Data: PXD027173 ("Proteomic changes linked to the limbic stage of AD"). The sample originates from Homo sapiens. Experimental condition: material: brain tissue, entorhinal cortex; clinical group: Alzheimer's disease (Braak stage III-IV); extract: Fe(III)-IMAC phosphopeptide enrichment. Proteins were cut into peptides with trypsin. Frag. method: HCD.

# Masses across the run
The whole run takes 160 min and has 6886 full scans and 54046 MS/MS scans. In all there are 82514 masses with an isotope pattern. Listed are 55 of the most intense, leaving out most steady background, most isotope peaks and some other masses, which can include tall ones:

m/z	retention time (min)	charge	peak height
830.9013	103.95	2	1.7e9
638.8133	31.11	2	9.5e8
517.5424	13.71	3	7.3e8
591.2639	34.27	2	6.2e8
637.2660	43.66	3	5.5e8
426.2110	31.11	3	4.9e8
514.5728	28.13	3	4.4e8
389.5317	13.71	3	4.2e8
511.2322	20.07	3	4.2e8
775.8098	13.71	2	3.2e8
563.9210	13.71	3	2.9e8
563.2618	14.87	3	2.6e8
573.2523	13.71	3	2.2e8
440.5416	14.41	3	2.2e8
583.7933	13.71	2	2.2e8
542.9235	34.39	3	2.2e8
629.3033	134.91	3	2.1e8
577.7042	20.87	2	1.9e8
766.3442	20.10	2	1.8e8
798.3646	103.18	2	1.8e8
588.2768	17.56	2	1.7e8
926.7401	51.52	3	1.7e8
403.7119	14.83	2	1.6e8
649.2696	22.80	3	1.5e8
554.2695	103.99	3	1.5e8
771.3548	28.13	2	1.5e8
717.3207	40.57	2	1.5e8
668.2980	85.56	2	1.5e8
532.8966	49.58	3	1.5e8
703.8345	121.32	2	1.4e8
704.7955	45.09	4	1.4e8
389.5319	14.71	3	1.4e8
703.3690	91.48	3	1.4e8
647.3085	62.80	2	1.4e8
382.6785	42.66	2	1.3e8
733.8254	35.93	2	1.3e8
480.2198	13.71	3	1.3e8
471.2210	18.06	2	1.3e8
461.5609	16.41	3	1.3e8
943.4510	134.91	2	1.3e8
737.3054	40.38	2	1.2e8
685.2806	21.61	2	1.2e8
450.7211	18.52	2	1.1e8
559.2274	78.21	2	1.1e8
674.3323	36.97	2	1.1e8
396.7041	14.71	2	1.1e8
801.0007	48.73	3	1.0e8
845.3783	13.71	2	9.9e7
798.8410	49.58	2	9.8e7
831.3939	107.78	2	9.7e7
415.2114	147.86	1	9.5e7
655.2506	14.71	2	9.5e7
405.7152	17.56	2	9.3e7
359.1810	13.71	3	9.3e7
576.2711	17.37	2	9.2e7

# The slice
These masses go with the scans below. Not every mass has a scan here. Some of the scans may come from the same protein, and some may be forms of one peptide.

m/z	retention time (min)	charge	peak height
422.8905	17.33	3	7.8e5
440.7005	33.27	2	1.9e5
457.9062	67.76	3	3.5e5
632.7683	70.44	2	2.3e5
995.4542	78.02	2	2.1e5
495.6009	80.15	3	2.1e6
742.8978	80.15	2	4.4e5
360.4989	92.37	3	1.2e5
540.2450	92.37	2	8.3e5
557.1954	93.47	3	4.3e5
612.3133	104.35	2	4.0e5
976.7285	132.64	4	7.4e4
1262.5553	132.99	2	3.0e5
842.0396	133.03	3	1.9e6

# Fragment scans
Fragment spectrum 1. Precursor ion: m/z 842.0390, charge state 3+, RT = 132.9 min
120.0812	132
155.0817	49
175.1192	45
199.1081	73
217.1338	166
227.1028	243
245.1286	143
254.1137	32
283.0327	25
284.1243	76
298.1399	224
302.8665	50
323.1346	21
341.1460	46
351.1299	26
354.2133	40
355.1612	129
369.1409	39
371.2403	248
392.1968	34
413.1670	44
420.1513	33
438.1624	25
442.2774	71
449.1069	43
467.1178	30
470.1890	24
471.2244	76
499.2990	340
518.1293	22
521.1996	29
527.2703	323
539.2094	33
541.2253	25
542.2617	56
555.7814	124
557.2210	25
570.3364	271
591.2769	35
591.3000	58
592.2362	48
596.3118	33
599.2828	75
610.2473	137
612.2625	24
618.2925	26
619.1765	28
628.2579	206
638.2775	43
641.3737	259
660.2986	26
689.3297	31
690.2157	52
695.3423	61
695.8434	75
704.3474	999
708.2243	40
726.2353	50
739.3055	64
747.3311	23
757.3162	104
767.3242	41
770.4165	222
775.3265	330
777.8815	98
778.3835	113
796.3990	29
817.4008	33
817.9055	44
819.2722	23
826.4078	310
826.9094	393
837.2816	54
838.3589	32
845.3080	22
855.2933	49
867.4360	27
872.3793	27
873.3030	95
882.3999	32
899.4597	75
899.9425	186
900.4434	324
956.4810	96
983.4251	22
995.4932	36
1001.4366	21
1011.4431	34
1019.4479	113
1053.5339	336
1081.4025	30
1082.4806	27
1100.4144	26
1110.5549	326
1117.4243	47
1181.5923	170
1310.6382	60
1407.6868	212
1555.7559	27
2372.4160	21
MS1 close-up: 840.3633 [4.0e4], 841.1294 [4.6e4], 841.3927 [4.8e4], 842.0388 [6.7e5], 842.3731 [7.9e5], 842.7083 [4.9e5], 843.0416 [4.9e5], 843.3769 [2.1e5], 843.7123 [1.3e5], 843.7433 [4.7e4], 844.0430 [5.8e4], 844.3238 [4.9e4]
Possible sequences:
1) DS(ph)PSSTAFPFPEAGPGEEAAGAPVR - 95%
Ions assigned: immonium F at 120.0812, internal GP at 155.0817, y1 at 175.1192, internal PE-CO at 199.1081, internal FP-CO at 217.1338, internal PE at 227.1028, internal FP at 245.1286, b2 at 283.0327, internal PGE at 284.1243, internal PEA at 298.1399, internal GPGE at 341.1460, y3-NH3 at 354.2133, internal PEAG at 355.1612, b4-H3PO4 at 369.1409, y3 at 371.2403, internal FPF at 392.1968, internal PGEE at 413.1670, y4 at 442.2774, b4-H2O at 449.1069, b4 at 467.1178, internal PFPE at 471.2244, y5 at 499.2990, y11++ at 527.2703, internal PFPEA at 542.2617, y12++ at 555.7814, b6-H3PO4 at 557.2210, y6 at 570.3364, internal PSSTAF at 591.2769, y13++ at 591.3000, internal PFPEAG at 599.2828, b7-H3PO4 at 628.2579, y7 at 641.3737, y15-H2O++ at 695.3423, y15-H2O++ M+1 at 695.8434, y15++ at 704.3474, b7-H2O at 708.2243, b7 at 726.2353, y8 at 770.4165, b8-H3PO4 at 775.3265, y16++ at 777.8815, y16++ M+1 at 778.3835, y17-H2O++ at 817.4008, y17-H2O++ M+1 at 817.9055, y17++ at 826.4078, y17++ M+1 at 826.9094, a8 at 845.3080, b8-H2O at 855.2933, b9-H3PO4 at 872.3793, b8 at 873.3030, y9 at 899.4597, y18++ at 899.9425, y18++ M+1 at 900.4434, y10 at 956.4810, b10-H3PO4 at 1019.4479, y11 at 1053.5339, y12 at 1110.5549, b10 at 1117.4243, y13 at 1181.5923, y14 at 1310.6382, y15 at 1407.6868

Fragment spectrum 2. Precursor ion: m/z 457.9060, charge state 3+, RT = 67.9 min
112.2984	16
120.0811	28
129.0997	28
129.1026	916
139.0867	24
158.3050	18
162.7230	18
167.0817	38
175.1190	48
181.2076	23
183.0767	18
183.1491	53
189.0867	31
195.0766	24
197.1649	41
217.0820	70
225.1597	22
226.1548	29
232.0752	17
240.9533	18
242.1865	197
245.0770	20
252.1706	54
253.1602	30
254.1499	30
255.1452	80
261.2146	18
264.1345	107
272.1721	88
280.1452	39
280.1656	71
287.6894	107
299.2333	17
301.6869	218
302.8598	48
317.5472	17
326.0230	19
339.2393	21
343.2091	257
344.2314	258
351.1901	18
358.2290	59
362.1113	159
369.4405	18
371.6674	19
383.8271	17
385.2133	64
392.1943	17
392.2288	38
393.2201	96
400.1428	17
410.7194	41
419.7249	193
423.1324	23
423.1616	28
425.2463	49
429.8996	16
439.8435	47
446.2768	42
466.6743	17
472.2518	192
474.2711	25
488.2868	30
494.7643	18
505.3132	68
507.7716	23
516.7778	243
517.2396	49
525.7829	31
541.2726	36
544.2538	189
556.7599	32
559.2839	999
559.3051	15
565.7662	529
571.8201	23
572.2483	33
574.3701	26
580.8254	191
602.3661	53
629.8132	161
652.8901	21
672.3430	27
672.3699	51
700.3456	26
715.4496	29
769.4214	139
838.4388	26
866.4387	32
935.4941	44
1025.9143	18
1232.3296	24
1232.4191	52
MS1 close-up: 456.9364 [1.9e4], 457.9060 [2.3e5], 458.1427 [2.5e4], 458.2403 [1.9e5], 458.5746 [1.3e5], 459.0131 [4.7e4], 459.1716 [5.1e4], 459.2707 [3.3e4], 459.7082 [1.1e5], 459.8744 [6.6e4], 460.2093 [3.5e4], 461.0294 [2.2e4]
Possible sequences:
1) LKPPS(ph)PISEAPR - 99%
Ions assigned: y1 at 175.1190, internal SE-CO at 189.0867, internal SE at 217.0820, b2-NH3 at 225.1597, internal KP at 226.1548, b2 at 242.1865, b5-H3PO4++ at 253.1602, y2-NH3 at 255.1452, y2 at 272.1721, y5++ at 280.1452, b6-H3PO4++ at 301.6869, b3 at 339.2393, y3 at 343.2091, b7-H3PO4++ at 358.2290, internal PPS(ph) at 362.1113, y7++ at 385.2133, y8-H3PO4++ at 419.7249, precursor-H3PO4+++ at 425.2463, y4 at 472.2518, b5-H3PO4 at 505.3132, y10-H3PO4++ at 516.7778, y9++ at 517.2396, y5-H2O at 541.2726, y10-H2O++ at 556.7599, y5 at 559.2839, y10++ at 565.7662, internal PPS(ph)PI at 572.2483, y11-H3PO4++ at 580.8254, b6-H3PO4 at 602.3661, y11++ at 629.8132, y6 at 672.3699, b6 at 700.3456, b7-H3PO4 at 715.4496, y7 at 769.4214, y8-H3PO4 at 838.4388, y9-H3PO4 at 935.4941

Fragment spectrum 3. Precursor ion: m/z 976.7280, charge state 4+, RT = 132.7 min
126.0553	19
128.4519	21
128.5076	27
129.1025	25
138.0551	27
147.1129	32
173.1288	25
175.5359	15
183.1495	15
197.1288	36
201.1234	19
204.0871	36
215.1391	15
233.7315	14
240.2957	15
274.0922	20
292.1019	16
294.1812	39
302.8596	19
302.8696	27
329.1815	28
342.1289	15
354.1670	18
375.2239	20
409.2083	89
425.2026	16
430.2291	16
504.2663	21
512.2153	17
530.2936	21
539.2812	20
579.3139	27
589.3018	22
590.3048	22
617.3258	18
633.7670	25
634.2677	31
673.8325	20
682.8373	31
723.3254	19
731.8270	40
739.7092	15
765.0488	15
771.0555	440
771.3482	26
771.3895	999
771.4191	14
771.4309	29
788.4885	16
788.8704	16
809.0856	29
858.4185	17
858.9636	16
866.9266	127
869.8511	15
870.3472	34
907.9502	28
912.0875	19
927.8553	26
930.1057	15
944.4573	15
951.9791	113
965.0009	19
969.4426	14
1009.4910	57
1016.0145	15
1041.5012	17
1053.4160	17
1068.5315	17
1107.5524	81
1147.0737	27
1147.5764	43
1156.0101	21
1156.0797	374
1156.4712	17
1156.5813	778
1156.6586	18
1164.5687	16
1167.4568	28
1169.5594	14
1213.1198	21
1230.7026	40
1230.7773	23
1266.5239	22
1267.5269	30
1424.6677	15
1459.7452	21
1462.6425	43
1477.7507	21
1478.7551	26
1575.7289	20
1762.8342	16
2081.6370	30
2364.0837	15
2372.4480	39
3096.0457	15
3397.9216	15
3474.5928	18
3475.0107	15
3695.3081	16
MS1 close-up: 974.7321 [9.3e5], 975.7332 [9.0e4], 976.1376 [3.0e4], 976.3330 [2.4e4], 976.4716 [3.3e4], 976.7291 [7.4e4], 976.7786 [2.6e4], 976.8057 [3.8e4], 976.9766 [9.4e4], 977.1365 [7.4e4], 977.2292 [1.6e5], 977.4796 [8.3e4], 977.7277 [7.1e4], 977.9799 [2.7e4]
Possible sequences:
1) SIQTS(ph)PTEEGGVLTLPPVDGLPGRPPC(cam)PPGAESGPQTK - 80%
2) SIQTSPT(ph)EEGGVLTLPPVDGLPGRPPC(cam)PPGAESGPQTK - 5%
Localization is not certain.
Ions assigned for the leading candidate: y1-H2O at 129.1025, y1 at 147.1129, a2 at 173.1288, b2 at 201.1234, internal PPV at 294.1812, b3 at 329.1815, y8++ at 409.2083, b4 at 430.2291, y5 at 530.2936, internal PPVDGL at 579.3139, y6 at 617.3258, y23+++ at 771.0555, y23+++ M+1 at 771.3895, y17-NH3++ at 858.4185, y17++ at 866.9266, y19++ at 951.9791, y20++ at 1009.4910, b9 at 1053.4160, y11 at 1068.5315, y22++ at 1107.5524, y23-H2O++ at 1147.0737, y23-NH3++ at 1147.5764, y23++ at 1156.0797, y23++ M+1 at 1156.5813, b11 at 1167.4568, b12 at 1266.5239, b12 M+1 at 1267.5269, b14-H2O at 1462.6425, b15-H2O at 1575.7289

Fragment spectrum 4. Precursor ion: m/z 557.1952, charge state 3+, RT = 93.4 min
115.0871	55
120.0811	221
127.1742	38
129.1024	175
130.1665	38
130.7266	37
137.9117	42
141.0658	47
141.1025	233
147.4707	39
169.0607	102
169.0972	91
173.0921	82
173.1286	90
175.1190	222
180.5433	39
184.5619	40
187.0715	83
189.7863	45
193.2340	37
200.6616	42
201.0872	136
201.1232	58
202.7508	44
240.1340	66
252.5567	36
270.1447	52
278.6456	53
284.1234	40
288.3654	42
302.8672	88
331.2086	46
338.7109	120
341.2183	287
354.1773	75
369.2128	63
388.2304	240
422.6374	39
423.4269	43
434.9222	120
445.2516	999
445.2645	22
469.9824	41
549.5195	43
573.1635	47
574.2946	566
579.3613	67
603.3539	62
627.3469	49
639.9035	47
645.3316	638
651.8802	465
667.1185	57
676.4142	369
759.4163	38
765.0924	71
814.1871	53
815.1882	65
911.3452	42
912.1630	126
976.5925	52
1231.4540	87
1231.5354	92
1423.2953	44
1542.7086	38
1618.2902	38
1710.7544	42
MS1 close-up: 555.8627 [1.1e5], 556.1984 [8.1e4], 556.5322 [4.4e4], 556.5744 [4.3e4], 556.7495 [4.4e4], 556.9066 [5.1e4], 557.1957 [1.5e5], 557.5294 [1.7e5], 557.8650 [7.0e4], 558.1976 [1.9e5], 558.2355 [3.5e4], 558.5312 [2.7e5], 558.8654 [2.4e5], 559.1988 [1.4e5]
Possible sequences: unknown

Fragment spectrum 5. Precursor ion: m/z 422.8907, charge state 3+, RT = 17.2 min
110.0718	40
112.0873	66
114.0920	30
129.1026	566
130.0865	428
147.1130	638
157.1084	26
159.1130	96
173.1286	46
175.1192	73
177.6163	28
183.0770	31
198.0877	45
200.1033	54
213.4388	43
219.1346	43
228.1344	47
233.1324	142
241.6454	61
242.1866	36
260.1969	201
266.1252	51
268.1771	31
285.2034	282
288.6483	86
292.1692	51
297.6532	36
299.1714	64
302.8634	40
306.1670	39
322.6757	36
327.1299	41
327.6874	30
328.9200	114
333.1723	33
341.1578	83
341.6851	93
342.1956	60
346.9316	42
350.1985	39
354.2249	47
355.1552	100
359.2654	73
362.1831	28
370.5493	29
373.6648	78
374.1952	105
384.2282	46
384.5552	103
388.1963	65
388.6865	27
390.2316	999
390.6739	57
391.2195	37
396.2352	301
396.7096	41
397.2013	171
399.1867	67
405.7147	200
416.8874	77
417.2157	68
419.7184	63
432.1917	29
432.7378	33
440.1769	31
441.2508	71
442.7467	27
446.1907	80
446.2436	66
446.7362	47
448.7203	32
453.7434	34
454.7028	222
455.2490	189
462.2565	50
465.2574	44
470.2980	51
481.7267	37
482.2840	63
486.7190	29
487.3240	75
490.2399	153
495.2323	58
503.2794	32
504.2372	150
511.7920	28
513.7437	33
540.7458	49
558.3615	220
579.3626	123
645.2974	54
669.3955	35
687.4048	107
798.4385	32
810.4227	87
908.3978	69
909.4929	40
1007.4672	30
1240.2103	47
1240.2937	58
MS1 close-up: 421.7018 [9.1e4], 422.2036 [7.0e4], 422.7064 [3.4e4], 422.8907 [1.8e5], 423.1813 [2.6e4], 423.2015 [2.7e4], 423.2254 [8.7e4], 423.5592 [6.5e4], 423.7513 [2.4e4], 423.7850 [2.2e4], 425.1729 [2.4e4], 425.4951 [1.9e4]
Possible sequences:
1) RKS(ph)QEAQVLK - 99%
Ions assigned: immonium R-NH3 at 112.0873, y1-H2O at 129.1026, y1-NH3 at 130.0865, y1 at 147.1130, b3-H3PO4++ at 177.6163, internal AQ at 200.1033, internal QV at 228.1344, b4-H3PO4++ at 241.6454, y2-H2O at 242.1866, y2 at 260.1969, b2-NH3 at 268.1771, b2 at 285.2034, internal AQV at 299.1714, b5-H3PO4++ at 306.1670, b6-H3PO4++ at 341.6851, b3-H3PO4 at 354.2249, b5++ at 355.1552, y3 at 359.2654, precursor-H3PO4+++ at 390.2316, b6++ at 390.6739, b7-H3PO4++ at 405.7147, precursor-H2O+++ at 416.8874, precursor-NH3+++ at 417.2157, y8-H3PO4++ at 442.7467, b7-NH3++ at 446.1907, b7++ at 454.7028, b8-H3PO4++ at 455.2490, y4-NH3 at 470.2980, b4-H3PO4 at 482.2840, y4 at 487.3240, b8-H2O++ at 495.2323, b8++ at 504.2372, b9-H3PO4++ at 511.7920, y5 at 558.3615, y6-H2O at 669.3955, y6 at 687.4048, y7-NH3 at 798.4385, b7-H3PO4 at 810.4227, b7 at 908.3978, b8-H3PO4 at 909.4929, b8 at 1007.4672

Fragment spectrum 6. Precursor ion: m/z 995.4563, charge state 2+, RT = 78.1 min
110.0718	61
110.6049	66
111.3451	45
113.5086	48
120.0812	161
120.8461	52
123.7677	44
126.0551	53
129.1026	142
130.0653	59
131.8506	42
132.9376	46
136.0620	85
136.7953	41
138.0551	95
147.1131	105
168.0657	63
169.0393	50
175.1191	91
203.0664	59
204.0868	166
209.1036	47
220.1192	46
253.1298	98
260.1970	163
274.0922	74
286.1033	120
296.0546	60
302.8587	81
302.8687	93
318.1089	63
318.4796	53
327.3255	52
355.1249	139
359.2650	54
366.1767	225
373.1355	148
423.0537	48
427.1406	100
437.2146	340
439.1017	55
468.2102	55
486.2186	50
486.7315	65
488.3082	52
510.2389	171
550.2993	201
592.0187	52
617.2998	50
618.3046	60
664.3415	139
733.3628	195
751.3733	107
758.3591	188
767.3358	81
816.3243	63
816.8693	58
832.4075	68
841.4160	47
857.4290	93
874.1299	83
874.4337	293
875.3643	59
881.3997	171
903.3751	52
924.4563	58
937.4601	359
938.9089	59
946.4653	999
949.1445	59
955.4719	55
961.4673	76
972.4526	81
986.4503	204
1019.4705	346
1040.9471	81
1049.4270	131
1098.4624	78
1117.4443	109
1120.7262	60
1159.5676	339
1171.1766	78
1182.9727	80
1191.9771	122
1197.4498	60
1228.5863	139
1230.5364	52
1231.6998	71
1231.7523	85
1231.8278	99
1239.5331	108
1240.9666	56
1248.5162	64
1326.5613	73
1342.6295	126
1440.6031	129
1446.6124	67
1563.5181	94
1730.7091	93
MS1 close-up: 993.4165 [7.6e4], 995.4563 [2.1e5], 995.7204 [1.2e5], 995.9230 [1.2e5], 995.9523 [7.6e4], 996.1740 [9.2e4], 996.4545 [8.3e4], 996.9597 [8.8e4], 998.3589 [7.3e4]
Possible sequences:
1) LDHALNS(ph)PTSPC(cam)EEVIK - 60%
2) LDHALNSPT(ph)SPC(cam)EEVIK - 20%
3) LDHALNSPTS(ph)PC(cam)EEVIK - 15%
Localization is not certain.
Ions assigned for the leading candidate: immonium H at 110.0718, y1-H2O at 129.1026, y1 at 147.1131, internal HA at 209.1036, y2 at 260.1970, y3 at 359.2650, b3 at 366.1767, b4 at 437.2146, y4 at 488.3082, b5 at 550.2993, b6 at 664.3415, b7-H3PO4 at 733.3628, b14-H3PO4++ at 767.3358, b14++ at 816.3243, b15-H3PO4++ at 816.8693, y15-H3PO4++ at 832.4075, y7 at 874.4337, y15++ at 881.3997, y16++ at 938.9089, precursor-H3PO4++ at 946.4653, y8 at 961.4673, precursor-H2O++ at 986.4503, b10-H2O at 1098.4624, y10 at 1159.5676, y11-H3PO4 at 1228.5863, y11 at 1326.5613, y12-H3PO4 at 1342.6295, y12 at 1440.6031, b15 at 1730.7091

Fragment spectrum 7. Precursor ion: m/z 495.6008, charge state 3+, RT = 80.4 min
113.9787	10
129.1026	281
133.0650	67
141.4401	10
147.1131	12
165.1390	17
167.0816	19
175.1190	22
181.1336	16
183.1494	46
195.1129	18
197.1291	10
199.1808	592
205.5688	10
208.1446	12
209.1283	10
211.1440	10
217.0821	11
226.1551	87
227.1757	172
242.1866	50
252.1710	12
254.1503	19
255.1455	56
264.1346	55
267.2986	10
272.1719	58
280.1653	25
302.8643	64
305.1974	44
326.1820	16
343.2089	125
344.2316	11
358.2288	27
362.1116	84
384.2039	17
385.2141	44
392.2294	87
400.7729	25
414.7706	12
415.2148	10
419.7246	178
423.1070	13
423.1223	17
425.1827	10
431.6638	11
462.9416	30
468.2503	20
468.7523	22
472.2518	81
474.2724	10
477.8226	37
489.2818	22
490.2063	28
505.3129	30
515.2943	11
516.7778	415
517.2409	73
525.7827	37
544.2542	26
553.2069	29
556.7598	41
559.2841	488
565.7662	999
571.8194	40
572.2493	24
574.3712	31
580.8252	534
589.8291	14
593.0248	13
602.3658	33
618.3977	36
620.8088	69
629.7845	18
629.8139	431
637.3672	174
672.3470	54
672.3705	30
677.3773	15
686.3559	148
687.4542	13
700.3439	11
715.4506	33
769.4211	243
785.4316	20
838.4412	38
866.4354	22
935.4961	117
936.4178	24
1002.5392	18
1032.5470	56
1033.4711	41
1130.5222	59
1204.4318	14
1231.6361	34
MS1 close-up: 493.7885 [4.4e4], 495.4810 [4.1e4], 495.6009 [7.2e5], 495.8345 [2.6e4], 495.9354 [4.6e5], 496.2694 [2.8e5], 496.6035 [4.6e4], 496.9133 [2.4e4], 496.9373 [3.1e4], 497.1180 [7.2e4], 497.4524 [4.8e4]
Compared with scan 2, this peptide measures about 113.08 Da heavier. Recurring here: scan 2's y4, y5, y6, y7, y7++, y9++, y10++ and y11++.
Possible sequences:
1) ILKPPS(ph)PISEAPR - 99%
Ions assigned: y1 at 175.1190, internal PI-CO at 183.1494, internal PP at 195.1129, a2 at 199.1808, internal PI at 211.1440, internal SE at 217.0821, internal KP at 226.1551, b2 at 227.1757, internal LK at 242.1866, y2-NH3 at 255.1455, y2 at 272.1719, y3-NH3 at 326.1820, y3 at 343.2089, b7-H3PO4++ at 358.2288, internal PPS(ph) at 362.1116, y7++ at 385.2141, b8-H3PO4++ at 414.7706, y8-H3PO4++ at 419.7246, precursor-H3PO4+++ at 462.9416, y9-H3PO4++ at 468.2503, y9-H3PO4++ M+1 at 468.7523, y4 at 472.2518, internal KPPS(ph) at 490.2063, y10-H3PO4++ at 516.7778, y9++ at 517.2409, y10-H2O++ at 556.7598, y5 at 559.2841, y10++ at 565.7662, internal PPS(ph)PI at 572.2493, y11-H3PO4++ at 580.8252, b6-H3PO4 at 618.3977, y11-H2O++ at 620.8088, y11++ at 629.8139, y12-H3PO4++ at 637.3672, y6 at 672.3705, y12++ at 686.3559, b7-H3PO4 at 715.4506, y7 at 769.4211, y8-H3PO4 at 838.4412, y9-H3PO4 at 935.4961, y8 at 936.4178, y10-H3PO4 at 1032.5470, y9 at 1033.4711, y10 at 1130.5222

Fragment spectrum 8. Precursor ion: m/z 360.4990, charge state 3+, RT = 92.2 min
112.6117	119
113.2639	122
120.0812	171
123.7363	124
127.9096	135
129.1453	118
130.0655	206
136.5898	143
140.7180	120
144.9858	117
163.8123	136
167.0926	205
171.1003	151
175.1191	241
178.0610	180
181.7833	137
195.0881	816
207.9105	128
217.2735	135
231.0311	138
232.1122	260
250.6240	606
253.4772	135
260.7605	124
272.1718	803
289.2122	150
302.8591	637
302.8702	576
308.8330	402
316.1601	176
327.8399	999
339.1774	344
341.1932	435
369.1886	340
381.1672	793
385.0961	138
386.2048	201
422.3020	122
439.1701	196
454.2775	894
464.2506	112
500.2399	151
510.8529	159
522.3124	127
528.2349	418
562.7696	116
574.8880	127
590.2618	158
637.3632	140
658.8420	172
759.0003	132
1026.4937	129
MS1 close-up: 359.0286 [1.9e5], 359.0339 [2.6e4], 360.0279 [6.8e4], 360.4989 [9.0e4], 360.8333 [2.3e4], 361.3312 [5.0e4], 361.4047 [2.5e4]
Possible sequences:
1) GHWFLS(ph)PR - 99%
Ions assigned: immonium F at 120.0812, y2++ at 136.5898, a2 at 167.0926, y3-H3PO4++ at 171.1003, y1 at 175.1191, b2 at 195.0881, y2 at 272.1718, precursor-H3PO4+++ at 327.8399, y3-H3PO4 at 341.1932, b3 at 381.1672, y3 at 439.1701, y4-H3PO4 at 454.2775, a4 at 500.2399, b4 at 528.2349

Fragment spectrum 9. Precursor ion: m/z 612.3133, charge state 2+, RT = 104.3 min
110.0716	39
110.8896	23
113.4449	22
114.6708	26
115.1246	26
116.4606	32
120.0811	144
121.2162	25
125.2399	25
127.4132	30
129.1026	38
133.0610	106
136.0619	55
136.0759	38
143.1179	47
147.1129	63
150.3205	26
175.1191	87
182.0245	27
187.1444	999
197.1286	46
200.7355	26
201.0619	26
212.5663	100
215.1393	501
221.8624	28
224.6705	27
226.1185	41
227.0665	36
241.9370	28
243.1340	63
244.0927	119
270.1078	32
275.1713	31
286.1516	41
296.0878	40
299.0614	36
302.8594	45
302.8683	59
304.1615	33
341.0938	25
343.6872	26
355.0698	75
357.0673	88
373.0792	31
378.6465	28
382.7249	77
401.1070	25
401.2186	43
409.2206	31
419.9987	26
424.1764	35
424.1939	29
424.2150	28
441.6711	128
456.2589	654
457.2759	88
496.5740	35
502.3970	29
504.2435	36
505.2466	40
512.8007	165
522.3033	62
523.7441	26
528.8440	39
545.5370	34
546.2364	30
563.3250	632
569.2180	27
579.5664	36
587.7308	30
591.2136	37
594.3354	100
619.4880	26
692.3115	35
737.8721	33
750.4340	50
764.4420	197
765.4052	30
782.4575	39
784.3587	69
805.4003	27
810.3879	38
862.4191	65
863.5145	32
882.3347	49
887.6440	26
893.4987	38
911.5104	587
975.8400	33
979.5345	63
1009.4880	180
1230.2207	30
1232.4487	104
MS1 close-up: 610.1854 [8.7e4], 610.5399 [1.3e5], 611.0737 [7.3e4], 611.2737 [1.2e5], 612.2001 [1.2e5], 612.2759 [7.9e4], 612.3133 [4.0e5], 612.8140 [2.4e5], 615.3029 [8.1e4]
Possible sequences:
1) TLFGLHLS(ph)QK - 99%
Ions assigned: immonium H at 110.0716, immonium F at 120.0811, y1-H2O at 129.1026, y1 at 147.1129, a2 at 187.1444, b2-H2O at 197.1286, b2 at 215.1393, y2 at 275.1713, b7-H2O++ at 382.7249, b4-H2O at 401.2186, y8-H3PO4++ at 456.2589, y4-H3PO4 at 457.2759, y8++ at 505.2466, y9-H3PO4++ at 512.8007, precursor-H3PO4++ at 563.3250, y5-H3PO4 at 594.3354, y5 at 692.3115, b7-H2O at 764.4420, b7 at 782.4575, y6 at 805.4003, y7 at 862.4191, y8-H3PO4 at 911.5104, b9-H3PO4 at 979.5345, y8 at 1009.4880

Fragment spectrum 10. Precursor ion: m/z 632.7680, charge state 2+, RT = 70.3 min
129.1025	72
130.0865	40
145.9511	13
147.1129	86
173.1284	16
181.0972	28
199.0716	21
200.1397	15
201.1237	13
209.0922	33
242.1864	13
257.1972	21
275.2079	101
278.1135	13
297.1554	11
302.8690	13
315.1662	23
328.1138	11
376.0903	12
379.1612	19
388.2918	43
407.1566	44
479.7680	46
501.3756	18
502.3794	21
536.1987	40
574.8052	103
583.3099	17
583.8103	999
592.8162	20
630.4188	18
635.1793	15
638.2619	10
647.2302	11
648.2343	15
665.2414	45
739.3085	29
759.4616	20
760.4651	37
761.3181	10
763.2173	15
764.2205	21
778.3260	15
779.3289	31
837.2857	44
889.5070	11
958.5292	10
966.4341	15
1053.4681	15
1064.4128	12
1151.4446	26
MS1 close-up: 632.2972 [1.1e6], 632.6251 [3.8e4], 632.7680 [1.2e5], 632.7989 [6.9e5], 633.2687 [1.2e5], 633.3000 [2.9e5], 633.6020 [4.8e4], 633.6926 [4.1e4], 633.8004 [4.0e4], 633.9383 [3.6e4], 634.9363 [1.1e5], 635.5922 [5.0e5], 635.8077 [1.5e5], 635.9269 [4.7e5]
Possible sequences:
1) ISNITC(cam)DS(ph)FK - 70%
2) ISNIT(ph)C(cam)DSFK - 20%
Localization is not certain.
Ions assigned for the leading candidate: y1-H2O at 129.1025, y1-NH3 at 130.0865, y1 at 147.1129, a2 at 173.1284, b2 at 201.1237, b3-H2O at 297.1554, b3 at 315.1662, y5-H3PO4 at 638.2619, y6-H3PO4 at 739.3085, y6 at 837.2857, y8-H3PO4 at 966.4341, y9-H3PO4 at 1053.4681, y8 at 1064.4128, y9 at 1151.4446

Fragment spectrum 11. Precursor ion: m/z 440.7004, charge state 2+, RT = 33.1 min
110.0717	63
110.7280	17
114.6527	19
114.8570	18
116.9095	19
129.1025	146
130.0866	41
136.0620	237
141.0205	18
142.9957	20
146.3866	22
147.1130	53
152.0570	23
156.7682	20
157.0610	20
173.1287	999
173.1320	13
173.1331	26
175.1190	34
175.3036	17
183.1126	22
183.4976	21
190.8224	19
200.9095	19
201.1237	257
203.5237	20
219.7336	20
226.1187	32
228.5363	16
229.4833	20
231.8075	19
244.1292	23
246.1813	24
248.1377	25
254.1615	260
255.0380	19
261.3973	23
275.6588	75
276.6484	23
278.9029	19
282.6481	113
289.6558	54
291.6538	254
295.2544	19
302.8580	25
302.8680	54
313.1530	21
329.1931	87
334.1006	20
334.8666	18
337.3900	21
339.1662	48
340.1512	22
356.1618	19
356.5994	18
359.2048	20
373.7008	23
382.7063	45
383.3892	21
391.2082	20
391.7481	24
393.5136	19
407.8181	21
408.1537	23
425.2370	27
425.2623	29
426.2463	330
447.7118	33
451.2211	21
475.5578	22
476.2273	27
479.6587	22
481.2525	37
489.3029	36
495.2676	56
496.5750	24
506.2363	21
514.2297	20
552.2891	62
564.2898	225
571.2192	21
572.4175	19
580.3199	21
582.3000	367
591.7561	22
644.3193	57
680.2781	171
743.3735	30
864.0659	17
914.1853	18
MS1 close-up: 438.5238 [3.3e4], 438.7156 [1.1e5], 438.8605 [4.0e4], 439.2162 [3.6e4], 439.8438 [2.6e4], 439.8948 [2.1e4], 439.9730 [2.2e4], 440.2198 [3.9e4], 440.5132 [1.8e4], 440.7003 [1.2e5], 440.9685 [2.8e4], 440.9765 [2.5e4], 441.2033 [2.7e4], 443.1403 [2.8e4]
Possible sequences:
1) SLSS(ph)PPGR - 90%
Ions assigned: a2 at 173.1287, y1 at 175.1190, b2-H2O at 183.1126, b2 at 201.1237, y5-H3PO4++ at 248.1377, internal SS(ph) at 255.0380, y6-H3PO4++ at 291.6538, y3 at 329.1931, y4 at 426.2463, y5-H3PO4 at 495.2676, y6-H3PO4 at 582.3000, y6 at 680.2781

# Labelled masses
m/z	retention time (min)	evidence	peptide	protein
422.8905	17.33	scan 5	RKS(ph)QEAQVLK	STMN2
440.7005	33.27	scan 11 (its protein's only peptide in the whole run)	SLSS(ph)PPGR	VWA5B2 (rests on one peptide)
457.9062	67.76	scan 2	LKPPS(ph)PISEAPR	STMN2
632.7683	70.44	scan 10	ISNITC(cam)DS(ph)FK (site uncertain)	PHYHIPL
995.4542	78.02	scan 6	LDHALNS(ph)PTSPC(cam)EEVIK (site uncertain)	PHYHIPL
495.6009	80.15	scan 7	ILKPPS(ph)PISEAPR	STMN2
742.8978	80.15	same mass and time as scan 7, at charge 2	ILKPPS(ph)PISEAPR	STMN2
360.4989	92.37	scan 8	GHWFLS(ph)PR	PHYHIPL (or a close relative)
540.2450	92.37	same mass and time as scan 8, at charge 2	GHWFLS(ph)PR	PHYHIPL (or a close relative)
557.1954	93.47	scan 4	unlabelled	-
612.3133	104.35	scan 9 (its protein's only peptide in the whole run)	TLFGLHLS(ph)QK	ATIC (rests on one peptide)
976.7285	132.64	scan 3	SIQTS(ph)PTEEGGVLTLPPVDGLPGRPPC(cam)PPGAESGPQTK (site uncertain)	FMN2
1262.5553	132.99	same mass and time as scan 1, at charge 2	DS(ph)PSSTAFPFPEAGPGEEAAGAPVR	FMN2
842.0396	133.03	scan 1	DS(ph)PSSTAFPFPEAGPGEEAAGAPVR	FMN2

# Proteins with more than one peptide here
- Scans 1 and 3: 2 peptides of Formin-2 (FMN2, Q9NZ56). These scans cover residues 316-340 and 743-780 of its 1722 residues.
- Scans 2, 5 and 7: 3 peptides of Stathmin-2 (STMN2, Q93045). These scans cover residues 57-69 and 95-104 of its 179 residues.
- Scans 6, 8 and 10: 3 peptides of Phytanoyl-CoA hydroxylase-interacting protein-like (PHYHIPL, Q96FC7). These scans cover residues 6-22, 58-67 and 120-127 of its 376 residues. 1 of the peptides could also come from a close relative.